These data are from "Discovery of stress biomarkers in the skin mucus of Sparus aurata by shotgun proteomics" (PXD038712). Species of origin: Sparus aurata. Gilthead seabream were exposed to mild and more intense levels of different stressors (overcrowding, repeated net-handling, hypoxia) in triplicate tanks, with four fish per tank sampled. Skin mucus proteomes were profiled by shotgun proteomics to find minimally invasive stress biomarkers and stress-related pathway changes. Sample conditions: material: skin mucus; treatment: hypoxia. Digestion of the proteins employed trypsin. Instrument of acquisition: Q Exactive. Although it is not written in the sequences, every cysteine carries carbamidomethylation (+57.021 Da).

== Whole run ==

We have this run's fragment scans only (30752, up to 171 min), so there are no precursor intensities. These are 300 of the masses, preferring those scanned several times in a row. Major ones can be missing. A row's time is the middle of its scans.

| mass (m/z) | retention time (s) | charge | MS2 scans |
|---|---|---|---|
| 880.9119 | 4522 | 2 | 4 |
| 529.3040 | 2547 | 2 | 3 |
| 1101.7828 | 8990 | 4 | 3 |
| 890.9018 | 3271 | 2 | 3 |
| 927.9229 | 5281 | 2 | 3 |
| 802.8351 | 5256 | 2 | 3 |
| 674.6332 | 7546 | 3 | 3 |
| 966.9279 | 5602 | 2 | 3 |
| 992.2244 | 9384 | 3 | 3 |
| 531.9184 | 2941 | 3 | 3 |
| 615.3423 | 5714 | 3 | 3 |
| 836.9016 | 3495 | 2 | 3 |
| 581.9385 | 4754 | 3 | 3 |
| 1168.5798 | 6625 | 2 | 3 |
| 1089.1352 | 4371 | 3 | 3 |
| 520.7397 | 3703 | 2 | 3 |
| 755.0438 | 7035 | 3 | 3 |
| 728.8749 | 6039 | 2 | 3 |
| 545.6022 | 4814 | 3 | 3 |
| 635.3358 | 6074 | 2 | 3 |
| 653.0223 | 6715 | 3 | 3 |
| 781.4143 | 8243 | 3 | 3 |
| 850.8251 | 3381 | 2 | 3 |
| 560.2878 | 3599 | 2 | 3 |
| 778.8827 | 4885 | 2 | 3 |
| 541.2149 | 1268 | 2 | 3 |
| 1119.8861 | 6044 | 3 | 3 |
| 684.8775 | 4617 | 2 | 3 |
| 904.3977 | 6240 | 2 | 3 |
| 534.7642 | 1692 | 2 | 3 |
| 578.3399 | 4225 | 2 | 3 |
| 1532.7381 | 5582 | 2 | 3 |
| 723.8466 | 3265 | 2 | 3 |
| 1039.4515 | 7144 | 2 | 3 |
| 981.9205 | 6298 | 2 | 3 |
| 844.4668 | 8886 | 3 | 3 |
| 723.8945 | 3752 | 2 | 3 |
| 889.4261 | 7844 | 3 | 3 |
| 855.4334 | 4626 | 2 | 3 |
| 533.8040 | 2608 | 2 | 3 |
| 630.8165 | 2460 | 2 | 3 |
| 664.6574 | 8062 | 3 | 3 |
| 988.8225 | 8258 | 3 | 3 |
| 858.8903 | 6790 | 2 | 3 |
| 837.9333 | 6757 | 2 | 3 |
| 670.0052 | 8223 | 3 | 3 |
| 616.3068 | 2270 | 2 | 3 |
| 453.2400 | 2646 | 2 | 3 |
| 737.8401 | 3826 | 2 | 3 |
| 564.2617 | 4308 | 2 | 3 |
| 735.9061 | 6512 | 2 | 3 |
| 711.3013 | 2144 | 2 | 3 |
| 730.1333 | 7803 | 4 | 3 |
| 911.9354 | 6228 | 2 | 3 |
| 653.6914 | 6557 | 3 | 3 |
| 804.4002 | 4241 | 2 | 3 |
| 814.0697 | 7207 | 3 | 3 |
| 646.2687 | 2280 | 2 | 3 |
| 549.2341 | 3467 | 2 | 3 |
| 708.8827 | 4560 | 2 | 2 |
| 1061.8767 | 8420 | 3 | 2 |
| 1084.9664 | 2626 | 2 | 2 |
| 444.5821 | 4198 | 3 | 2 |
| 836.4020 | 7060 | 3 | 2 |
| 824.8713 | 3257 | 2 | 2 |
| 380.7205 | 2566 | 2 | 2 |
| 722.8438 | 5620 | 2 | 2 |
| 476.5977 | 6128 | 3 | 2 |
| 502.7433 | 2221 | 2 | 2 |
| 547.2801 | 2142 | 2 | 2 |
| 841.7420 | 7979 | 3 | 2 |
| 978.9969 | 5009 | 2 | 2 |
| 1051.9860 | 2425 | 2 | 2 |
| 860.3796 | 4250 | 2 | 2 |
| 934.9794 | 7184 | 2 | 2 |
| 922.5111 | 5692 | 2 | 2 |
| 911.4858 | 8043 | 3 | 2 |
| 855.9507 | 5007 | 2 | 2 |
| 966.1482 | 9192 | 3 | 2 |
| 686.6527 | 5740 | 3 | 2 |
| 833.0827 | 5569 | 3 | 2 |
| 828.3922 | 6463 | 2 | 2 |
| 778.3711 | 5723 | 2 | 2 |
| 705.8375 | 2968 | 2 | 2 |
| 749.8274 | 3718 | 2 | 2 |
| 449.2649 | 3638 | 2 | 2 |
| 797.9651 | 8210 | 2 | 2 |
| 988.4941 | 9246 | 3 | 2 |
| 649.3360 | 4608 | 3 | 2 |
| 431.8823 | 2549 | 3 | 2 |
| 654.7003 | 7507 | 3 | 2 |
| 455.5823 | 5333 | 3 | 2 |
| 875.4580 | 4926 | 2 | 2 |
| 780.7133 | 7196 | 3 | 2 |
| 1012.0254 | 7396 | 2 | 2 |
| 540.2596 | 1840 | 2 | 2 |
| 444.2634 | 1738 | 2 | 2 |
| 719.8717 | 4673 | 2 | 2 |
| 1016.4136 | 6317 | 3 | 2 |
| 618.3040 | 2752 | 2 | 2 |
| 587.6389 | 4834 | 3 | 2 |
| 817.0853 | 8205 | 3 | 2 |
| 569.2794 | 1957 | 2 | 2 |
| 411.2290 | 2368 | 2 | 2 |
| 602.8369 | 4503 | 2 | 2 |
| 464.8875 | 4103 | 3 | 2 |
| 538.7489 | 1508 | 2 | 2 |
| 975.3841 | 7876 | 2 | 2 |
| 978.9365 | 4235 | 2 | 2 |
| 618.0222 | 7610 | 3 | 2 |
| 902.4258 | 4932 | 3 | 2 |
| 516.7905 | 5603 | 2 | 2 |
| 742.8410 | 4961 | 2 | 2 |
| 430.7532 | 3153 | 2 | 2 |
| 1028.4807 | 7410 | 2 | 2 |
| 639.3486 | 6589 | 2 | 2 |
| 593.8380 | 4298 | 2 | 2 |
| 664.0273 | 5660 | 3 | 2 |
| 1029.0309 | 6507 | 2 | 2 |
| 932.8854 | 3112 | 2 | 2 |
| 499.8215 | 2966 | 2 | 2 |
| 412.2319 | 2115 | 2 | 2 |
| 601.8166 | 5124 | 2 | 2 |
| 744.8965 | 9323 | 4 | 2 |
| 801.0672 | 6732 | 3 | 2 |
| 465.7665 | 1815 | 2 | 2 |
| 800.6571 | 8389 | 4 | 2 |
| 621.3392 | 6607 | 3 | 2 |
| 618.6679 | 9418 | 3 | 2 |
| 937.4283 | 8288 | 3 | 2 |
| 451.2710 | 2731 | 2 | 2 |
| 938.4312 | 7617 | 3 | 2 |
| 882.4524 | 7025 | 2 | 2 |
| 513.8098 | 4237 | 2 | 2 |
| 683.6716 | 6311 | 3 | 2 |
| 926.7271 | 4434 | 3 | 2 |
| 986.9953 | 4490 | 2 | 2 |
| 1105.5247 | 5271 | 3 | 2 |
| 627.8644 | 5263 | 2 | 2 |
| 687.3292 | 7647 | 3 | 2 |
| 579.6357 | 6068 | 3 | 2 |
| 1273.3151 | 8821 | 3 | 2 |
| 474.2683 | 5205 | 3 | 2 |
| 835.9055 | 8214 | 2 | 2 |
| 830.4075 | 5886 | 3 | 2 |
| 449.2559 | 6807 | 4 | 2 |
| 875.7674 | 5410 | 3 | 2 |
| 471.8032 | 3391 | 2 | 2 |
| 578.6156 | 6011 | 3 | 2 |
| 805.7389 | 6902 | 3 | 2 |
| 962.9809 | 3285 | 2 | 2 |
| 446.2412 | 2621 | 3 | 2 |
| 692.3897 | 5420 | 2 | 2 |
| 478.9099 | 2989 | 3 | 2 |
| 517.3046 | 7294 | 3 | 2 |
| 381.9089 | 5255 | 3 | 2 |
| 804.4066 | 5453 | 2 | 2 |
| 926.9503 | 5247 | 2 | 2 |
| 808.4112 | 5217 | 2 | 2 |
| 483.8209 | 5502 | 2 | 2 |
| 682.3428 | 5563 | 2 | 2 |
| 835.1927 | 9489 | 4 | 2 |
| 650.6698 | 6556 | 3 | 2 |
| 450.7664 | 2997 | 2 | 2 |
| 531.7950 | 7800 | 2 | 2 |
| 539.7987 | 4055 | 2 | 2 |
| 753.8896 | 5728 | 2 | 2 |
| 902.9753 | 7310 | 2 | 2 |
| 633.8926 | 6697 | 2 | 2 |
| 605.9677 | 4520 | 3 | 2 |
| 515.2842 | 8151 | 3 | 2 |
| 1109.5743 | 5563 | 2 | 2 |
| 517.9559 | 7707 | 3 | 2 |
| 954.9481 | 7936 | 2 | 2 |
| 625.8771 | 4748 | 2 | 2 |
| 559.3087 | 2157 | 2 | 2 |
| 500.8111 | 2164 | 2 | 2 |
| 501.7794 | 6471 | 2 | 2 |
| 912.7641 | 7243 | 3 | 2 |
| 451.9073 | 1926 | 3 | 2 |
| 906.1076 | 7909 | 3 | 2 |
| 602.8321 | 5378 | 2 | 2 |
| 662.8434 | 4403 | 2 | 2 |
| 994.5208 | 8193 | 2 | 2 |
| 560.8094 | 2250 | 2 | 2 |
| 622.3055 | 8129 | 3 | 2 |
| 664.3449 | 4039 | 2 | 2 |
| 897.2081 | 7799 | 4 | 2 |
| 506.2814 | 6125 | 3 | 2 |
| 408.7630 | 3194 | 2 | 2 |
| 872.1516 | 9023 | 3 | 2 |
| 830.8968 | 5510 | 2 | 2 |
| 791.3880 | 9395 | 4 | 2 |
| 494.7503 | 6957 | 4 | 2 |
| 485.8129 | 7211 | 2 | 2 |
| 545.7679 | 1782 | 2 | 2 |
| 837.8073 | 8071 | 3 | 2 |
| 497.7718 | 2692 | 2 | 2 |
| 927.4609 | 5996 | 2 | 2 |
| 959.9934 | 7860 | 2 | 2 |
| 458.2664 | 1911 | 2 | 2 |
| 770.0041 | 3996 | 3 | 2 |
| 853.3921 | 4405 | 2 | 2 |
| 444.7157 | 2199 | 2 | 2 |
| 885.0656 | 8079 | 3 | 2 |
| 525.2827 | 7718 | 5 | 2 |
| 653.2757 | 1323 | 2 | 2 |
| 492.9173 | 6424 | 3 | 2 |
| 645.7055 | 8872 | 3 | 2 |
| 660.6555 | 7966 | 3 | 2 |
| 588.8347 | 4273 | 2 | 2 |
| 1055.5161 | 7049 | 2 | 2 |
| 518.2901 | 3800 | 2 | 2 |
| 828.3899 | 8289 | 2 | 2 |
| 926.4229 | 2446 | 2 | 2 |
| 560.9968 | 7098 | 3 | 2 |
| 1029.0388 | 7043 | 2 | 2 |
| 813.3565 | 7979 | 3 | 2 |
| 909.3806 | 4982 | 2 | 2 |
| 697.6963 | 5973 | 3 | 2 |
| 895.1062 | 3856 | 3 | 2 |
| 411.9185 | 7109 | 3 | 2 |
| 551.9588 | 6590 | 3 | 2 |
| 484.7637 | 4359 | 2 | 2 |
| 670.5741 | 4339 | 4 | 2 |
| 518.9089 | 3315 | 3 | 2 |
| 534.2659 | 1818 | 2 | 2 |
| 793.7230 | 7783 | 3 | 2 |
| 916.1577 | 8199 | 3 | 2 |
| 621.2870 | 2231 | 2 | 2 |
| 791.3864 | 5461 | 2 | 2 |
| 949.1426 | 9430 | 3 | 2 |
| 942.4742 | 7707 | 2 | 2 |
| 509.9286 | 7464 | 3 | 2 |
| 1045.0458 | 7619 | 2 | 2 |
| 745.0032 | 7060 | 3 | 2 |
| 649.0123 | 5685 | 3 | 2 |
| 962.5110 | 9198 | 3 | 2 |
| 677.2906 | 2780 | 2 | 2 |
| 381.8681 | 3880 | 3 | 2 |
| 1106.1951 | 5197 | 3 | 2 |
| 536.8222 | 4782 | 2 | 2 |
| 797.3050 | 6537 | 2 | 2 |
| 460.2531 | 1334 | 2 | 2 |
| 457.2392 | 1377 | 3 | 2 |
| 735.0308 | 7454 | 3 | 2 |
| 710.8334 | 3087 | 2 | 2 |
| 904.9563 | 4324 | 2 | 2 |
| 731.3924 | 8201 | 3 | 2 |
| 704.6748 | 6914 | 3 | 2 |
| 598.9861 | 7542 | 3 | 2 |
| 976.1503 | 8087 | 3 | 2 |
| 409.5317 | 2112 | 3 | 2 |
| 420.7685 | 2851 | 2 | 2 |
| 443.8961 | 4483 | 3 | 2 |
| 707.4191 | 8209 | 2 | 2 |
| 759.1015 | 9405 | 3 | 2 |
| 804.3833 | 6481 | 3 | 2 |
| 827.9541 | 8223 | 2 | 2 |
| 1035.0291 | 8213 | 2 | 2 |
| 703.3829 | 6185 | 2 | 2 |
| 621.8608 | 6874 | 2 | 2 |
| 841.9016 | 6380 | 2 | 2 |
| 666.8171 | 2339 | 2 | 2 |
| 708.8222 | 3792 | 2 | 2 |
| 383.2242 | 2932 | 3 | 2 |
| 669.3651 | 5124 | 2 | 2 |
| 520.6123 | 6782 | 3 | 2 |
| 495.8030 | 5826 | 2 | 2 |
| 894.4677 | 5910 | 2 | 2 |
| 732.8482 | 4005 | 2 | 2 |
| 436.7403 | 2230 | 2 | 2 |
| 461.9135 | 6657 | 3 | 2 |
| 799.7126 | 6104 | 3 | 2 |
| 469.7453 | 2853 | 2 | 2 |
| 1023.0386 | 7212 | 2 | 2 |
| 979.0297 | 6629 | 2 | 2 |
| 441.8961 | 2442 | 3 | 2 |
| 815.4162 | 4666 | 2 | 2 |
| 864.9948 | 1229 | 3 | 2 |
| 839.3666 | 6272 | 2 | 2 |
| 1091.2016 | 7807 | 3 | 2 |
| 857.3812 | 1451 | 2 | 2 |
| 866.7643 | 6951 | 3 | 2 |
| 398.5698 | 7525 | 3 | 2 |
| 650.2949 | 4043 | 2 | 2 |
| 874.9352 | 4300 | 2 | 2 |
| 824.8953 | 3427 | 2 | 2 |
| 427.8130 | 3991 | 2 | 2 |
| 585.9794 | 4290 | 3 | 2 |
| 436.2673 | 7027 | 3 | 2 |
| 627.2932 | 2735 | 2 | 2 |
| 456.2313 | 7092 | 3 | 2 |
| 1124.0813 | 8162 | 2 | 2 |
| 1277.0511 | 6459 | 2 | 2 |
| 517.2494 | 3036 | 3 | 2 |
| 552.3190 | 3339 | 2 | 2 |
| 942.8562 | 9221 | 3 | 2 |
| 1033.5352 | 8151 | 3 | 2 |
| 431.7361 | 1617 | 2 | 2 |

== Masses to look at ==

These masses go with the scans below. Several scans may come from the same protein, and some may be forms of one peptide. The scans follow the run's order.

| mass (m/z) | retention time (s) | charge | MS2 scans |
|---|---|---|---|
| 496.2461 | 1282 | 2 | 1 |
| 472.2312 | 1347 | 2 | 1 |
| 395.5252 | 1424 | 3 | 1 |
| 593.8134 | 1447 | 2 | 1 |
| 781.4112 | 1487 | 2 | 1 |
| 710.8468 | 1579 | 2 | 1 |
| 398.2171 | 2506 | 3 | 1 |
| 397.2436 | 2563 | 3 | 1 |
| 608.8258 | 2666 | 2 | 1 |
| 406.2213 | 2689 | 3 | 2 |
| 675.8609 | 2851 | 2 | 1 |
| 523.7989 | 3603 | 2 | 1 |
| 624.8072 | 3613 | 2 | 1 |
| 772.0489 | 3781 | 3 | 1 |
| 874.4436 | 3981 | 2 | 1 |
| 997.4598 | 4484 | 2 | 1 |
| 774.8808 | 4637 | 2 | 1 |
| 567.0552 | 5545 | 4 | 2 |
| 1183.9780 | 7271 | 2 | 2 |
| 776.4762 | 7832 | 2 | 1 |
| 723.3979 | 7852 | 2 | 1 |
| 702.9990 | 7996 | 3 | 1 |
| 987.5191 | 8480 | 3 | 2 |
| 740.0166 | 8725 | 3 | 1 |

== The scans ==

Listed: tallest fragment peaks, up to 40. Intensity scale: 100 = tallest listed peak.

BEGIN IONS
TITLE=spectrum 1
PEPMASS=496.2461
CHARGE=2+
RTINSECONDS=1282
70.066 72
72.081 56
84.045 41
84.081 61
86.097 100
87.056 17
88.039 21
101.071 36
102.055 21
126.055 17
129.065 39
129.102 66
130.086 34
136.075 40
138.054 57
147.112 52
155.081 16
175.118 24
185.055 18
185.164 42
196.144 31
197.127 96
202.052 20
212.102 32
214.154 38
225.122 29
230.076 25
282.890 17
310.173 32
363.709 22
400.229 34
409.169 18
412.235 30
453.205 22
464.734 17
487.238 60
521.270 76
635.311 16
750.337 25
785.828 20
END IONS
Peptide call: QIDNPNYK
Posterior probability: 99%
From: Calreticulin (calr3b, A0A671YW03)
Fragment ions: 86.097: immonium L/I, 521.270: y4, 70.066: immonium P, 129.102: y1-H2O, 84.081: immonium K-NH3, 487.238: p-H2O++, 147.112: y1, 84.045: immonium Q-NH3, 136.075: immonium Y, 214.154: a2, 101.071: a1, 130.086: y1-NH3, 212.102: int NP, 310.173: y2, 225.122: b2-NH3, 230.076: int DN, 750.337: y6, 453.205: b4-H2O, 88.039: immonium D, 87.056: immonium N, 635.311: y5

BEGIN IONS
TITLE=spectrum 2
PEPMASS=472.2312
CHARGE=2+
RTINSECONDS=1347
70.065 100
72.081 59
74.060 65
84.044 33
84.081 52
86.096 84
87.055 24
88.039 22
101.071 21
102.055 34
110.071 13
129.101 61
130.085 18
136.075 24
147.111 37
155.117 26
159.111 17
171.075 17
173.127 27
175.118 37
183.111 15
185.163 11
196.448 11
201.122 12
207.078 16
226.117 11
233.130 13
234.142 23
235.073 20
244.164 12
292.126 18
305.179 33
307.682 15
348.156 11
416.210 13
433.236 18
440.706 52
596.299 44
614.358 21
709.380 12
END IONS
Peptide call: M(+15.99)SIYQASK
Posterior probability: 99%
From: Plectin b (LOC115567390, A0A671WSJ2)
Fragment ions: 86.096: immonium L/I, 129.101: y1-H2O, 84.081: immonium K-NH3, 596.299: y5, 147.111: y1, 84.044: immonium Q-NH3, 305.179: y3, 136.075: immonium Y, 234.142: y2, 101.071: immonium Q, 235.073: b2, 433.236: y4, 130.085: y1-NH3, 171.075: b2-CH4SO, 207.078: a2, 416.210: y4-NH3, 709.380: y6, 348.156: b3

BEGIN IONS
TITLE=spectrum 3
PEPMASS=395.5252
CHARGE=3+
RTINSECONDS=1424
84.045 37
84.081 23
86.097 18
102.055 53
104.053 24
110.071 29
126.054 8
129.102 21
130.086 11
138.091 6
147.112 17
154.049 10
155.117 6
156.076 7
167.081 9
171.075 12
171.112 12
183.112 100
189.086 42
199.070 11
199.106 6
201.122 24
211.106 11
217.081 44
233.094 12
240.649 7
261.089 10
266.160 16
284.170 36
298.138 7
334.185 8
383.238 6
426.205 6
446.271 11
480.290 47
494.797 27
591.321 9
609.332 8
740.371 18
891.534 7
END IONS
Peptide call: EVSEMEPVHK
Posterior probability: 99%
From: Plectin b (LOC115567390, A0A671WSJ2)
Fragment ions: 102.055: a1, 480.290: y4, 217.081: int SE, 189.086: int SE-CO, 84.045: immonium E-H2O, 284.170: y2, 110.071: immonium H, 104.053: immonium M, 201.122: a2, 84.081: immonium K-NH3, 129.102: y1-H2O, 740.371: y6, 147.112: y1, 266.160: y2-H2O, 233.094: int EM-CO, 199.070: int SE-H2O, 211.106: b2-H2O, 130.086: y1-NH3, 261.089: int EM, 591.321: y5-H2O, 334.185: int PVH, 609.332: y5, 298.138: b3-H2O, 240.649: y4++, 426.205: y7-H2O++, 383.238: y3

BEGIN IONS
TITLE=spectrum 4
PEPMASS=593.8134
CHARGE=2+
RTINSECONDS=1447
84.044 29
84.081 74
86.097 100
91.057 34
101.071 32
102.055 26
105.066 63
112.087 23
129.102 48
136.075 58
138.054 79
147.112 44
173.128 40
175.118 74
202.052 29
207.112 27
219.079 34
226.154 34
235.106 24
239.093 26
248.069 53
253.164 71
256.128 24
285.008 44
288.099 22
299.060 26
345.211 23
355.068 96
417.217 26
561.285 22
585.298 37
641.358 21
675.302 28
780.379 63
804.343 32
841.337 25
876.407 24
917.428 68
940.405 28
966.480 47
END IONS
Peptide call: LRIEEENQR
Posterior probability: 99%
From: Plectin b (LOC115567390, A0A671WSJ2)
Fragment ions: 86.097: immonium L/I, 175.118: y1, 253.164: b2-NH3, 917.428: y7, 585.298: p-NH3++, 804.343: y6, 101.071: immonium Q, 84.044: immonium E-H2O, 675.302: y5, 417.217: y3, 102.055: immonium E, 112.087: immonium R-NH3, 641.358: b5

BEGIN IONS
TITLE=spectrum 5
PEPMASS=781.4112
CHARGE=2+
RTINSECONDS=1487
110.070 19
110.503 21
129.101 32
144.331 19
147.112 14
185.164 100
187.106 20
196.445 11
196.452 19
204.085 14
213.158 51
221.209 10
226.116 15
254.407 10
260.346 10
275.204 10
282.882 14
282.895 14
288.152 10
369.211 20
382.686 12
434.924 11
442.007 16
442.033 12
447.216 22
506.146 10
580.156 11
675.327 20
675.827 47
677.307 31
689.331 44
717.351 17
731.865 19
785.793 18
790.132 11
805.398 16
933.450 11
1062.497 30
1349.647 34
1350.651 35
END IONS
Peptide call: VISSIEQKTEGNEK
Posterior probability: 90%
From: Tyrosine 3-monooxygenase/tryptophan 5-monooxygenase activation protein beta (YWHAB, A0A671UQC4)
Fragment ions: 185.164: a2, 213.158: b2, 1350.651: y12 M+1, 1349.647: y12, 129.101: y1-H2O, 677.307: y6, 1062.497: y9, 447.216: y4, 369.211: b4-H2O, 675.327: y12++, 731.865: y13++, 805.398: y7, 147.112: y1, 933.450: y8, 288.152: int ISS

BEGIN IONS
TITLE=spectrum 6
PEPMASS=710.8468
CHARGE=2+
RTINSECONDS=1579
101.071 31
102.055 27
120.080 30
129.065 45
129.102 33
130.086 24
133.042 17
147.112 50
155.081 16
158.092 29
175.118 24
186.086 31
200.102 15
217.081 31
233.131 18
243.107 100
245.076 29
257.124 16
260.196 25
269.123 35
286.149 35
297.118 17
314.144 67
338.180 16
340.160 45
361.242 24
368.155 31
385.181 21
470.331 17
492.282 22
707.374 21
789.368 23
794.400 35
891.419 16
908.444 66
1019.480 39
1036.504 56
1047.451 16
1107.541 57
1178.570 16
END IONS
Peptide call: GANAAQNSSQMTLK
Posterior probability: 99%
From: Zgc:158403 (zgc:158403, A0A671XXT1)
Fragment ions: 243.107: b3, 314.144: b4, 908.444: y8, 1107.541: y10, 1036.504: y9, 147.112: y1, 129.065: b2, 1019.480: y9-NH3, 794.400: y7, 286.149: a4, 129.102: y1-H2O, 101.071: a2, 186.086: int AN, 368.155: b5-NH3, 158.092: int AN-CO, 260.196: y2, 361.242: y3, 130.086: y1-NH3, 492.282: y4, 385.181: b5, 707.374: y6, 297.118: b4-NH3, 257.124: int ANA, 1178.570: y11, 891.419: y8-NH3, 200.102: int AQ

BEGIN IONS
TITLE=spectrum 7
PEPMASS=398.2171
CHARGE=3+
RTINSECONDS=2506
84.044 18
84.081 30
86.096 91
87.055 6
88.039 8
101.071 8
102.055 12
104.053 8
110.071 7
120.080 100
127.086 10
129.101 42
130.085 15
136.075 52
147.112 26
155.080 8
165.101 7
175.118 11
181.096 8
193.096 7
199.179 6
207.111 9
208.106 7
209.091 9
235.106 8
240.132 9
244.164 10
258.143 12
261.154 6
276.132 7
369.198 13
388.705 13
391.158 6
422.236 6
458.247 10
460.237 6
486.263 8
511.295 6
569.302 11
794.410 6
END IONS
Peptide call: EGVIGPELHNK
Posterior probability: 98%
From: Plectin b (LOC115567390, A0A671WSJ2)
Fragment ions: 86.096: immonium L/I, 129.101: y1-H2O, 84.081: immonium K-NH3, 147.112: y1, 84.044: immonium E-H2O, 130.085: y1-NH3, 369.198: y6++, 388.705: y7-H2O++, 102.055: a1, 258.143: a3, 110.071: immonium H, 87.055: immonium N, 511.295: y4, 261.154: y2, 794.410: y7

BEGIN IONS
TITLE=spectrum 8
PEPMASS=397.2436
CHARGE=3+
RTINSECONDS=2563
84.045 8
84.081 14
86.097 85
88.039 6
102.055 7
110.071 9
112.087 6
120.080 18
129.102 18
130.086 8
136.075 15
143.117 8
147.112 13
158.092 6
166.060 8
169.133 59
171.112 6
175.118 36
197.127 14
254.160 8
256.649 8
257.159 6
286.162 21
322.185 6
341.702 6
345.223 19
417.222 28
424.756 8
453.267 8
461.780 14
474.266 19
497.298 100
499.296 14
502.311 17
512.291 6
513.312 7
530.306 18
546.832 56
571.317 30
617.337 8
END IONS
Peptide call: unknown

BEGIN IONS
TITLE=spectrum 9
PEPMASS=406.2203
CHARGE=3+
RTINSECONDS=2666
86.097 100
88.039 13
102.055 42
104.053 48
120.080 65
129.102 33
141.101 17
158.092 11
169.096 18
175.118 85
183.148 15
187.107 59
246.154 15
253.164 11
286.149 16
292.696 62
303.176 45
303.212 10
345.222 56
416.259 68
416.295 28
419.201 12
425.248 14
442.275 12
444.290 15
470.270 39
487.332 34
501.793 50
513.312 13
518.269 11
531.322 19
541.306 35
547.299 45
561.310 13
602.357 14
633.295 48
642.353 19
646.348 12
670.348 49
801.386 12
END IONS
Peptide call: LRAEAEMLQR
Posterior probability: 99%
From: Plectin b (LOC115567390, A0A671WSJ2)
Fragment ions: 86.097: immonium L/I, 175.118: y1, 416.259: y3, 670.348: b6, 104.053: immonium M, 303.176: y2, 547.299: y4, 102.055: immonium E, 470.270: b4, 541.306: b5, 642.353: a6, 286.149: y2-NH3, 513.312: a5, 442.275: a4, 801.386: b7, 253.164: b2-NH3, 158.092: y1-NH3
Apparently also in the isolation window: DVFRDPALKR (3+, m/z 406.23): 303.212: y2, 416.295: y3, 487.332: y4, 518.269: b4, 633.295: b5

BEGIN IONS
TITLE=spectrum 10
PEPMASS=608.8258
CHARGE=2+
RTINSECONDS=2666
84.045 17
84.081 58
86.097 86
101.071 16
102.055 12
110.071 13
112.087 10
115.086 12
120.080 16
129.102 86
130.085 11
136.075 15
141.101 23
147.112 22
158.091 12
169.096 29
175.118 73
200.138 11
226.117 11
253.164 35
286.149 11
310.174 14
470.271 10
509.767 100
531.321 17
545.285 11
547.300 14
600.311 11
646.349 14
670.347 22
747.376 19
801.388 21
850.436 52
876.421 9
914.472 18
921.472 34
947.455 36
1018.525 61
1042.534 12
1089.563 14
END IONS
The same neutral mass as scan 9, at another charge and at about the same time. The peaks in common include scan 9's b4, b6, b7, y1 and y4.
Peptide call: LRAEAEMLQR
Posterior probability: 99%
From: Plectin b (LOC115567390, A0A671WSJ2)
Fragment ions: 86.097: immonium L/I, 175.118: y1, 947.455: y8, 253.164: b2-NH3, 670.347: b6, 801.388: b7, 747.376: y6, 914.472: b8, 84.045: immonium E-H2O, 101.071: immonium Q, 547.300: y4, 1042.534: b9, 102.055: immonium E, 158.091: y1-NH3, 600.311: p-NH3++, 286.149: y2-NH3, 112.087: immonium R-NH3, 470.271: b4, 876.421: y7

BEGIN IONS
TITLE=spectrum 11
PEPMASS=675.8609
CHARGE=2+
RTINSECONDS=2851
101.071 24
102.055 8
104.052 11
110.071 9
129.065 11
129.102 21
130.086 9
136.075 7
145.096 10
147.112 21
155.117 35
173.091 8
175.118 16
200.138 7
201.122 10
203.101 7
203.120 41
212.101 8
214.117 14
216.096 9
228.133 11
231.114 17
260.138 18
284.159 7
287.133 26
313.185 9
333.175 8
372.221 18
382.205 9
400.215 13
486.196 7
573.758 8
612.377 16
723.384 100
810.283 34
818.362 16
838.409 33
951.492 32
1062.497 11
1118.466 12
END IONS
Peptide call: ATGGIIDPINSHR
Posterior probability: 99%
From: Plectin b (LOC115567390, A0A671WSJ2)
Fragment ions: 723.384: y6, 838.409: y7, 951.492: y8, 287.133: b4, 372.221: a5, 175.118: y1, 400.215: b5, 228.133: int GGI, 145.096: a2, 382.205: b5-H2O, 216.096: int TGG, 110.071: immonium H, 173.091: b2, 212.101: b3-H2O

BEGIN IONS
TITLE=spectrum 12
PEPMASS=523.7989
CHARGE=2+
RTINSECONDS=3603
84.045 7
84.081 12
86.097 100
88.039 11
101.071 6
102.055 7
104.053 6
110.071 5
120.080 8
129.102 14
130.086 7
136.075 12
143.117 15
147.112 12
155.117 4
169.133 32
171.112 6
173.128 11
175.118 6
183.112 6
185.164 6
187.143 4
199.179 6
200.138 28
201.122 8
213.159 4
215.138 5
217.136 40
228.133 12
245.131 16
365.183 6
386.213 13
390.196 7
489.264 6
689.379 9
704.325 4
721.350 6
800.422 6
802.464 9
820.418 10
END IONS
Peptide call: IMITVVNEK
Posterior probability: 99%
From: Plectin b (LOC115567390, A0A671WSJ2)
Fragment ions: 86.097: immonium L/I, 217.136: a2, 245.131: b2, 129.102: y1-H2O, 147.112: y1, 84.081: immonium K-NH3, 173.128: int TV-CO, 802.464: y7, 689.379: y6, 201.122: int TV, 84.045: immonium E-H2O, 130.086: y1-NH3, 102.055: immonium E, 390.196: y3, 489.264: y4, 104.053: immonium M, 183.112: int TV-H2O, 215.138: int IT, 187.143: int IT-CO

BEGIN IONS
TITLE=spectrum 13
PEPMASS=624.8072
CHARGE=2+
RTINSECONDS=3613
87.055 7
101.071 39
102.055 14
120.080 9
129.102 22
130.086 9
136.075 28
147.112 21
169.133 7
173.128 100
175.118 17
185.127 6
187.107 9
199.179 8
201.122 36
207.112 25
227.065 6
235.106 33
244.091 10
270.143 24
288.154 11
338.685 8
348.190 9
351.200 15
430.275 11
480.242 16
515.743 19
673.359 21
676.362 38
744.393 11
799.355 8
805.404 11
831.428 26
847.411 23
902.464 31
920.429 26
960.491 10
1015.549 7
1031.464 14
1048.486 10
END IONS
Peptide call: SLQDEPVEGFK
Posterior probability: 99%
From: E2 ubiquitin-conjugating enzyme (cdc34a, A0A671VIR6)
Fragment ions: 173.128: a2, 101.071: immonium Q, 676.362: y6, 201.122: b2, 920.429: y8, 129.102: y1-H2O, 147.112: y1, 515.743: y9-H2O++, 480.242: y4, 351.200: y3, 102.055: immonium E, 1031.464: y9-NH3, 805.404: y7, 1048.486: y9, 244.091: int QD, 120.080: immonium F, 130.086: y1-NH3, 338.685: y6++

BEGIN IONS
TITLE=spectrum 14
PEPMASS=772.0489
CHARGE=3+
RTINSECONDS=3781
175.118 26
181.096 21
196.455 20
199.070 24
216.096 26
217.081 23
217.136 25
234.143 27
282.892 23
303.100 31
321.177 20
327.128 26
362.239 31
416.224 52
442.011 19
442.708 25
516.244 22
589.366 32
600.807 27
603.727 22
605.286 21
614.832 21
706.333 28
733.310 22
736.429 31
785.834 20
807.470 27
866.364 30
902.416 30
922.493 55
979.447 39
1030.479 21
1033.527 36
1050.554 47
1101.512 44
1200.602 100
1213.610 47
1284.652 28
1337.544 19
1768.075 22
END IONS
Peptide call: KDTVENSQQAYQDAFNISKK
Posterior probability: 90%
From: Tyrosine 3-monooxygenase/tryptophan 5-monooxygenase activation protein beta (YWHAB, A0A671UQC4)
Fragment ions: 922.493: y8, 1050.554: y9, 1213.610: y10, 1101.512: b10, 1033.527: y9-NH3, 589.366: y5, 736.429: y6, 362.239: y3, 902.416: b8, 1284.652: y11, 807.470: y7, 442.708: b8-H2O++, 1030.479: b9

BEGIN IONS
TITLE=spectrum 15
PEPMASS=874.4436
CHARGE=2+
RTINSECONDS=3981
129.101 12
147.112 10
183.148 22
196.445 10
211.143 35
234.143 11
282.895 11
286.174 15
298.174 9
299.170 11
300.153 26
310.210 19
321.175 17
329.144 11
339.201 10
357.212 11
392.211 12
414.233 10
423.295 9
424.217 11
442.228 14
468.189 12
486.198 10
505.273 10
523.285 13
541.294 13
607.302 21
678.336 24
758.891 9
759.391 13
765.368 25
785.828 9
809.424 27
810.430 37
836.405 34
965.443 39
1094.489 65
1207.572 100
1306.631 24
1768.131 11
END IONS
Peptide call: GSSPLVLEEASASQASSK
Posterior probability: 90%
From: ATP-binding cassette sub-family F member 3 (ABCF3, A0A671TF75)
Fragment ions: 1207.572: y12, 1094.489: y11, 965.443: y10, 211.143: int PL, 836.405: y9, 765.368: y8, 1306.631: y13, 678.336: y7, 183.148: int PL-CO, 607.302: y6, 310.210: int PLV, 321.175: y3, 442.228: b5, 523.285: b6-H2O, 759.391: y15++ M+1, 541.294: b6, 392.211: y4, 129.101: y1-H2O, 234.143: y2, 329.144: b4, 424.217: b5-H2O, 414.233: a5, 147.112: y1, 423.295: int PLVL, 758.891: y15++, 298.174: int SPL

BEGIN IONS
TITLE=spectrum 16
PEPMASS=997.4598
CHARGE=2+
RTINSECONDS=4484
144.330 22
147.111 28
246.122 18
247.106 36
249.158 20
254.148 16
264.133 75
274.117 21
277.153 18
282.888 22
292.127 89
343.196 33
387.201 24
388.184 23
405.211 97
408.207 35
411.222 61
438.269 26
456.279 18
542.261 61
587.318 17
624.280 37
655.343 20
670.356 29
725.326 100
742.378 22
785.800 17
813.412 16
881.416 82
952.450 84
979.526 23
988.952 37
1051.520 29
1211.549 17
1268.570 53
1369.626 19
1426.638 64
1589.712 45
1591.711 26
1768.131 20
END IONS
Peptide call: QYLYGTGCVAGVTTDSSSK
Posterior probability: 99%
From: Plectin b (LOC115567390, A0A671WSJ2)
Fragment ions: 725.326: y7, 405.211: b3, 292.127: b2, 952.450: y10, 881.416: y9, 264.133: a2, 1426.638: y15, 1268.570: y13, 1589.712: y16, 988.952: p-NH3++, 624.280: y6, 408.207: y4, 1051.520: y11, 147.111: y1, 387.201: b3-H2O, 388.184: b3-NH3, 274.117: b2-H2O, 249.158: int YL-CO, 1369.626: y14, 277.153: int YL, 1211.549: y12

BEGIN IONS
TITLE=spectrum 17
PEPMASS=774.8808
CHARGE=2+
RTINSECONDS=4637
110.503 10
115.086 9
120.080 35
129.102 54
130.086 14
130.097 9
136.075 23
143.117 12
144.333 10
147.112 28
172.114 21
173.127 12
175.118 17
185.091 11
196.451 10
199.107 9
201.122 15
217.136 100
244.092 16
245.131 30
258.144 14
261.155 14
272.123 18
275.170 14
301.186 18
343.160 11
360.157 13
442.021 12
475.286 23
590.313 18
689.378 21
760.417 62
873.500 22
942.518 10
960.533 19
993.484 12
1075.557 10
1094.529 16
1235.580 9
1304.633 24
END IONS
Peptide call: MLDNDSIAVDSIQK
Posterior probability: 99%
From: a variant or close relative of CCR4-NOT transcription complex subunit 3 (CNOT3, A0A671XBX2)
Fragment ions: 217.136: a2, 760.417: y7, 129.102: y1-H2O, 245.131: b2, 147.112: y1, 1304.633: y12, 475.286: y4, 873.500: y8, 689.378: y6, 960.533: y9, 590.313: y5, 201.122: int SI, 130.086: y1-NH3, 275.170: y2, 258.144: y2-NH3, 360.157: b3, 173.127: int SI-CO, 942.518: y9-H2O, 1075.557: y10
Apparently also in the isolation window: VDGALTCCSVLINK (2+, m/z 775.39): 261.155: y2, 272.123: b3, 343.160: b4, 993.484: y8, 1094.529: y9

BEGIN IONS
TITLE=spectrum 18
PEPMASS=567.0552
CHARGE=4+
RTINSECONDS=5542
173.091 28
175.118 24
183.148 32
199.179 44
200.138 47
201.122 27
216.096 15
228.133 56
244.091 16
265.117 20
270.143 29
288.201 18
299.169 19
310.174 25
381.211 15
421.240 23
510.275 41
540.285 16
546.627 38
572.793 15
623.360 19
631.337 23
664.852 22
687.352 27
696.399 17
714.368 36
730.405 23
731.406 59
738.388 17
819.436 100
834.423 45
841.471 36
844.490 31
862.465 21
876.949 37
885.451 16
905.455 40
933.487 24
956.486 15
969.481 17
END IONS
Peptide call: ATGGIIDPINSHRVPNEIAYK
Posterior probability: 90%
From: Plectin b (LOC115567390, A0A671WSJ2)
Fragment ions: 819.436: y14++, 228.133: int GGI, 834.423: y7, 510.275: b15+++, 546.627: y14+++, 876.949: y15++, 714.368: y12++, 173.091: b2, 310.174: y2, 381.211: y3, 216.096: int TGG

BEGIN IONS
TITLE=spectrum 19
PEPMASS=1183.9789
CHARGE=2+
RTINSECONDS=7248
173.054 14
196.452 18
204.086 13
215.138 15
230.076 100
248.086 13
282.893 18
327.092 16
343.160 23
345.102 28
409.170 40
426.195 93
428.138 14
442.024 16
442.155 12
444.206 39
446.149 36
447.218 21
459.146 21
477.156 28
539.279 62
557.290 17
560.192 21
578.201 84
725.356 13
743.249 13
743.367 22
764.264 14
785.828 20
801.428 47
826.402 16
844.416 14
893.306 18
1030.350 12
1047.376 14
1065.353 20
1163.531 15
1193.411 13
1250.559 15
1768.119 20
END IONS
Peptide call: DNLTLWTSENQGDEGETGDGDN
Posterior probability: 99%
From: Tyrosine 3-monooxygenase/tryptophan 5-monooxygenase activation protein beta (YWHAB, A0A671UQC4)
Fragment ions: 230.076: b2, 426.195: b4-H2O, 578.201: y6, 539.279: b5-H2O, 444.206: b4, 477.156: y5, 345.102: int GDGD, 343.160: b3, 743.367: b6, 459.146: y5-H2O, 560.192: y6-H2O, 1065.353: y11, 893.306: y9, 557.290: b5, 826.402: b7-H2O, 215.138: int LT, 764.264: y8, 173.054: int GD, 844.416: b7, 1193.411: y12, 725.356: b6-H2O, 248.086: y2

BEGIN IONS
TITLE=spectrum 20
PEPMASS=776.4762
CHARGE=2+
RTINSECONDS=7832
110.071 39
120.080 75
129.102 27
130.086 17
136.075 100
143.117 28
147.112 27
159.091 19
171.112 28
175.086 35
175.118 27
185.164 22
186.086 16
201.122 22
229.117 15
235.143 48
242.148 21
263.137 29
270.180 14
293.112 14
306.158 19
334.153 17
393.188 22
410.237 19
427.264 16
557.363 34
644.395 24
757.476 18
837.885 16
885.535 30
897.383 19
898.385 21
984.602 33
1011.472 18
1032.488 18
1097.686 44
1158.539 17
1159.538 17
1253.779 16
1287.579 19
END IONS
Peptide call: LGQGVLVQLSPSLIK
Posterior probability: 99%
From: Exosome complex component RRP4 (EXOSC2, A0A671YD17)
Fragment ions: 1097.686: y10, 557.363: y5, 984.602: y9, 885.535: y8, 171.112: b2, 143.117: a2, 147.112: y1, 129.102: y1-H2O, 644.395: y6, 757.476: y7, 130.086: y1-NH3, 1253.779: y12, 270.180: int GVL

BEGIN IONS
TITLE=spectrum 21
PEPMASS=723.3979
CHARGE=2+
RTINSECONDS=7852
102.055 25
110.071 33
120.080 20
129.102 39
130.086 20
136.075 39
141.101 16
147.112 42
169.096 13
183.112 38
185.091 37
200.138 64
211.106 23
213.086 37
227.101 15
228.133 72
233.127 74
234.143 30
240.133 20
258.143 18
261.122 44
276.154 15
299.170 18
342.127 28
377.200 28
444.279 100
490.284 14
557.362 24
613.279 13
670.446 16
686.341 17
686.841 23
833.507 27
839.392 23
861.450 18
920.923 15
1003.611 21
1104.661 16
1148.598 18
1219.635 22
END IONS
Peptide call: DPETGLYILPLSK
Posterior probability: 99%
From: Plectin b (LOC115567390, A0A671WSJ2)
Fragment ions: 444.279: y4, 147.112: y1, 129.102: y1-H2O, 136.075: immonium Y, 185.091: a2, 213.086: b2, 234.143: y2, 342.127: b3, 833.507: y7, 102.055: immonium E, 557.362: y5, 1003.611: y9, 130.086: y1-NH3, 1104.661: y10, 670.446: y6, 613.279: b6

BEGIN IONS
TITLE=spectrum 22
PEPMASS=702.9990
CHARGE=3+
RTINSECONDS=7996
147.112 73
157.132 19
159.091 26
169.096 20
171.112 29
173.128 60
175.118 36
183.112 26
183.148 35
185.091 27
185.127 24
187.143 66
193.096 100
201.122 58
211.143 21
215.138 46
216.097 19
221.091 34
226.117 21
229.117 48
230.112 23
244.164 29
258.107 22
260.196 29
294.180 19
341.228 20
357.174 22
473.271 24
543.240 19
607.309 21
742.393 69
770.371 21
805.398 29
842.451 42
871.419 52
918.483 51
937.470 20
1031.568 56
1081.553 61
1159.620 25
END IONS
Peptide call: GYFDPSTQEPLTYSELMK picked at isotope +1
Posterior probability: 90%
From: Plectin b (LOC115567390, A0A671WSJ2)
Fragment ions: 193.096: a2, 147.112: y1, 1081.553: y9, 871.419: y7, 221.091: b2, 770.371: y6, 607.309: y5, 543.240: int PSTQE

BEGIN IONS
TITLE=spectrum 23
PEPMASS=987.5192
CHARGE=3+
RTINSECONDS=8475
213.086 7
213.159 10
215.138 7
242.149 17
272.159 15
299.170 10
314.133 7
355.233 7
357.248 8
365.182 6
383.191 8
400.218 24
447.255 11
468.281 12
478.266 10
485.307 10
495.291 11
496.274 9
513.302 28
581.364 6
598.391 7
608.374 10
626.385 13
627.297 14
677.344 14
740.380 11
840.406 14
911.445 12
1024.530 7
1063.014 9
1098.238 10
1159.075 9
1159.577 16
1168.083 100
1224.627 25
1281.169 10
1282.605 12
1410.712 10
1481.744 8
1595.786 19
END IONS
Peptide call: TGLQLLPLSEEAINAKEELAYTEAQTK
Posterior probability: 99%
From: Plectin b (LOC115567390, A0A671WSJ2)
Fragment ions: 1168.083: y21++, 513.302: b5, 1224.627: y22++, 400.218: b4, 1595.786: y14, 242.149: int LQ, 1159.577: y21-NH3++, 272.159: b3, 627.297: int PLSEEA, 840.406: y7, 677.344: y6, 626.385: b6, 1282.605: y11, 911.445: y8, 495.291: b5-H2O, 447.255: y4, 485.307: a5, 1410.712: y12, 1281.169: y23++, 608.374: b6-H2O, 299.170: int GLQ, 1063.014: y19++, 1159.075: y21-H2O++, 496.274: b5-NH3, 1481.744: y13, 383.191: b4-NH3, 355.233: int LQL, 598.391: a6, 1024.530: y9

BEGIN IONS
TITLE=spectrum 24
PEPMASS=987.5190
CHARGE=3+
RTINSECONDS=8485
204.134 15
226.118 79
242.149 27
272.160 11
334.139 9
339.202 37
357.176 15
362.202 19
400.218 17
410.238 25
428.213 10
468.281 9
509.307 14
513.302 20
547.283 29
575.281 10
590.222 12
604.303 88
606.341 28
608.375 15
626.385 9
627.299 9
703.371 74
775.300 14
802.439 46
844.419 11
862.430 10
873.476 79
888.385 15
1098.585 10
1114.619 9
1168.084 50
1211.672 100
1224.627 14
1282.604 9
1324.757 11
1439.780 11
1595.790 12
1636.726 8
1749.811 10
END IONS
Same precursor as scan 23 and at about the same time. The peaks in common include that scan's b3, b4, b5, b6, y11, y14, y21++ and y22++.
Peptide call: TGLQLLPLSEEAINAKEELAYTEAQTK
Posterior probability: 60%
From: Plectin b (LOC115567390, A0A671WSJ2), if the peptide is right
Fragment ions: 1168.084: y21++, 513.302: b5, 400.218: b4, 608.375: b6-H2O, 1224.627: y22++, 1595.790: y14, 272.160: b3, 626.385: b6, 1282.604: y11

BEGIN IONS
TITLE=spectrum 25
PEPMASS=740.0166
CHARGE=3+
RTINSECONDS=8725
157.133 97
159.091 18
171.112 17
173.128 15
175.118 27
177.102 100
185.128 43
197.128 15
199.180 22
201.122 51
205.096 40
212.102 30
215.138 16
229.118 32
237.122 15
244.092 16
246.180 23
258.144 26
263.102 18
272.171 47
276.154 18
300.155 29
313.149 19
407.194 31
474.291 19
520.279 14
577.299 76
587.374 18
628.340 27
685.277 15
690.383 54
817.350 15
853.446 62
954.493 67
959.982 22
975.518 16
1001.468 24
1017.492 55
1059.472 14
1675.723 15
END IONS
Peptide call: GFFDPNTEENLTYLGLMEK
Posterior probability: 90%
From: Plectin b (LOC115567390, A0A671WSJ2)
Fragment ions: 177.102: a2, 577.299: y5, 954.493: y8, 853.446: y7, 690.383: y6, 205.096: b2, 407.194: y3, 258.144: y2-H2O, 313.149: int PNT, 276.154: y2, 685.277: int PNTEEN, 520.279: y4
Apparently also in the isolation window: ALDMELRGDIEDCLIDIVK (3+, m/z 740.04): 185.128: b2, 246.180: y2, 300.155: b3, 474.291: y4, 587.374: y5, 975.518: y8, 1001.468: b9

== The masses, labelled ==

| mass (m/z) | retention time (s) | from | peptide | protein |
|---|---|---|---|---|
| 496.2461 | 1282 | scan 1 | QIDNPNYK | calr3b |
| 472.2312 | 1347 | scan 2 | M(+15.99)SIYQASK | Plectin b (A0A671WSJ2) |
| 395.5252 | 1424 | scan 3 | EVSEMEPVHK | Plectin b (A0A671WSJ2) |
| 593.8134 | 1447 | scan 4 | LRIEEENQR | Plectin b (A0A671WSJ2) |
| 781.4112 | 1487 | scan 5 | VISSIEQKTEGNEK | YWHAB |
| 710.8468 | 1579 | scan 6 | GANAAQNSSQMTLK | Zgc:158403 (A0A671XXT1) |
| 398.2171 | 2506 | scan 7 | EGVIGPELHNK | Plectin b (A0A671WSJ2) |
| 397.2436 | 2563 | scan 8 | no label | - |
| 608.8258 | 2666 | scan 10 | LRAEAEMLQR | Plectin b (A0A671WSJ2) |
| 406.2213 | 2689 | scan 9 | LRAEAEMLQR | Plectin b (A0A671WSJ2) |
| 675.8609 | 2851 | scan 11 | ATGGIIDPINSHR | Plectin b (A0A671WSJ2) |
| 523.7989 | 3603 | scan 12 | IMITVVNEK | Plectin b (A0A671WSJ2) |
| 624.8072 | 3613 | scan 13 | SLQDEPVEGFK | cdc34a |
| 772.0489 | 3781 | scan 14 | KDTVENSQQAYQDAFNISKK | YWHAB |
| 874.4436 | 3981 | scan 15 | GSSPLVLEEASASQASSK | ABCF3 |
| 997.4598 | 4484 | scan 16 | QYLYGTGCVAGVTTDSSSK | Plectin b (A0A671WSJ2) |
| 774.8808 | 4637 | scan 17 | MLDNDSIAVDSIQK | a variant or close relative of CNOT3 |
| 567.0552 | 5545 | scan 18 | ATGGIIDPINSHRVPNEIAYK | Plectin b (A0A671WSJ2) |
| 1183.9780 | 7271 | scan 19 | DNLTLWTSENQGDEGETGDGDN | YWHAB |
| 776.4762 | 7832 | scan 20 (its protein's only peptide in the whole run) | LGQGVLVQLSPSLIK | EXOSC2 (rests on one peptide) |
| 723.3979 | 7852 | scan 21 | DPETGLYILPLSK | Plectin b (A0A671WSJ2) |
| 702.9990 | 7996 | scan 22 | GYFDPSTQEPLTYSELMK picked at isotope +1 | Plectin b (A0A671WSJ2) |
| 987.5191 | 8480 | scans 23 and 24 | TGLQLLPLSEEAINAKEELAYTEAQTK | Plectin b (A0A671WSJ2) |
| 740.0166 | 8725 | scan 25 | GFFDPNTEENLTYLGLMEK | Plectin b (A0A671WSJ2) |

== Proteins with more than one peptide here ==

- Scans 2, 3, 4, 7, 9, 10, 11, 12, 16, 18, 21, 22, 23 and 25: 13 peptides of Plectin b (LOC115567390, A0A671WSJ2). These scans cover residues 2290-2298, 2370-2379, 2755-2762, 2801-2811, 2856-2876, 2897-2914, 3053-3062, 3249-3275, 3331-3339, 3577-3589, 3727-3745 and 4126-4144 of its 4581 residues. Scan 24 may belong here too.
- Scans 5, 14 and 19: 3 peptides of Tyrosine 3-monooxygenase/tryptophan 5-monooxygenase activation protein beta (YWHAB, A0A671UQC4). These scans cover residues 61-74, 139-158 and 223-244 of its 244 residues.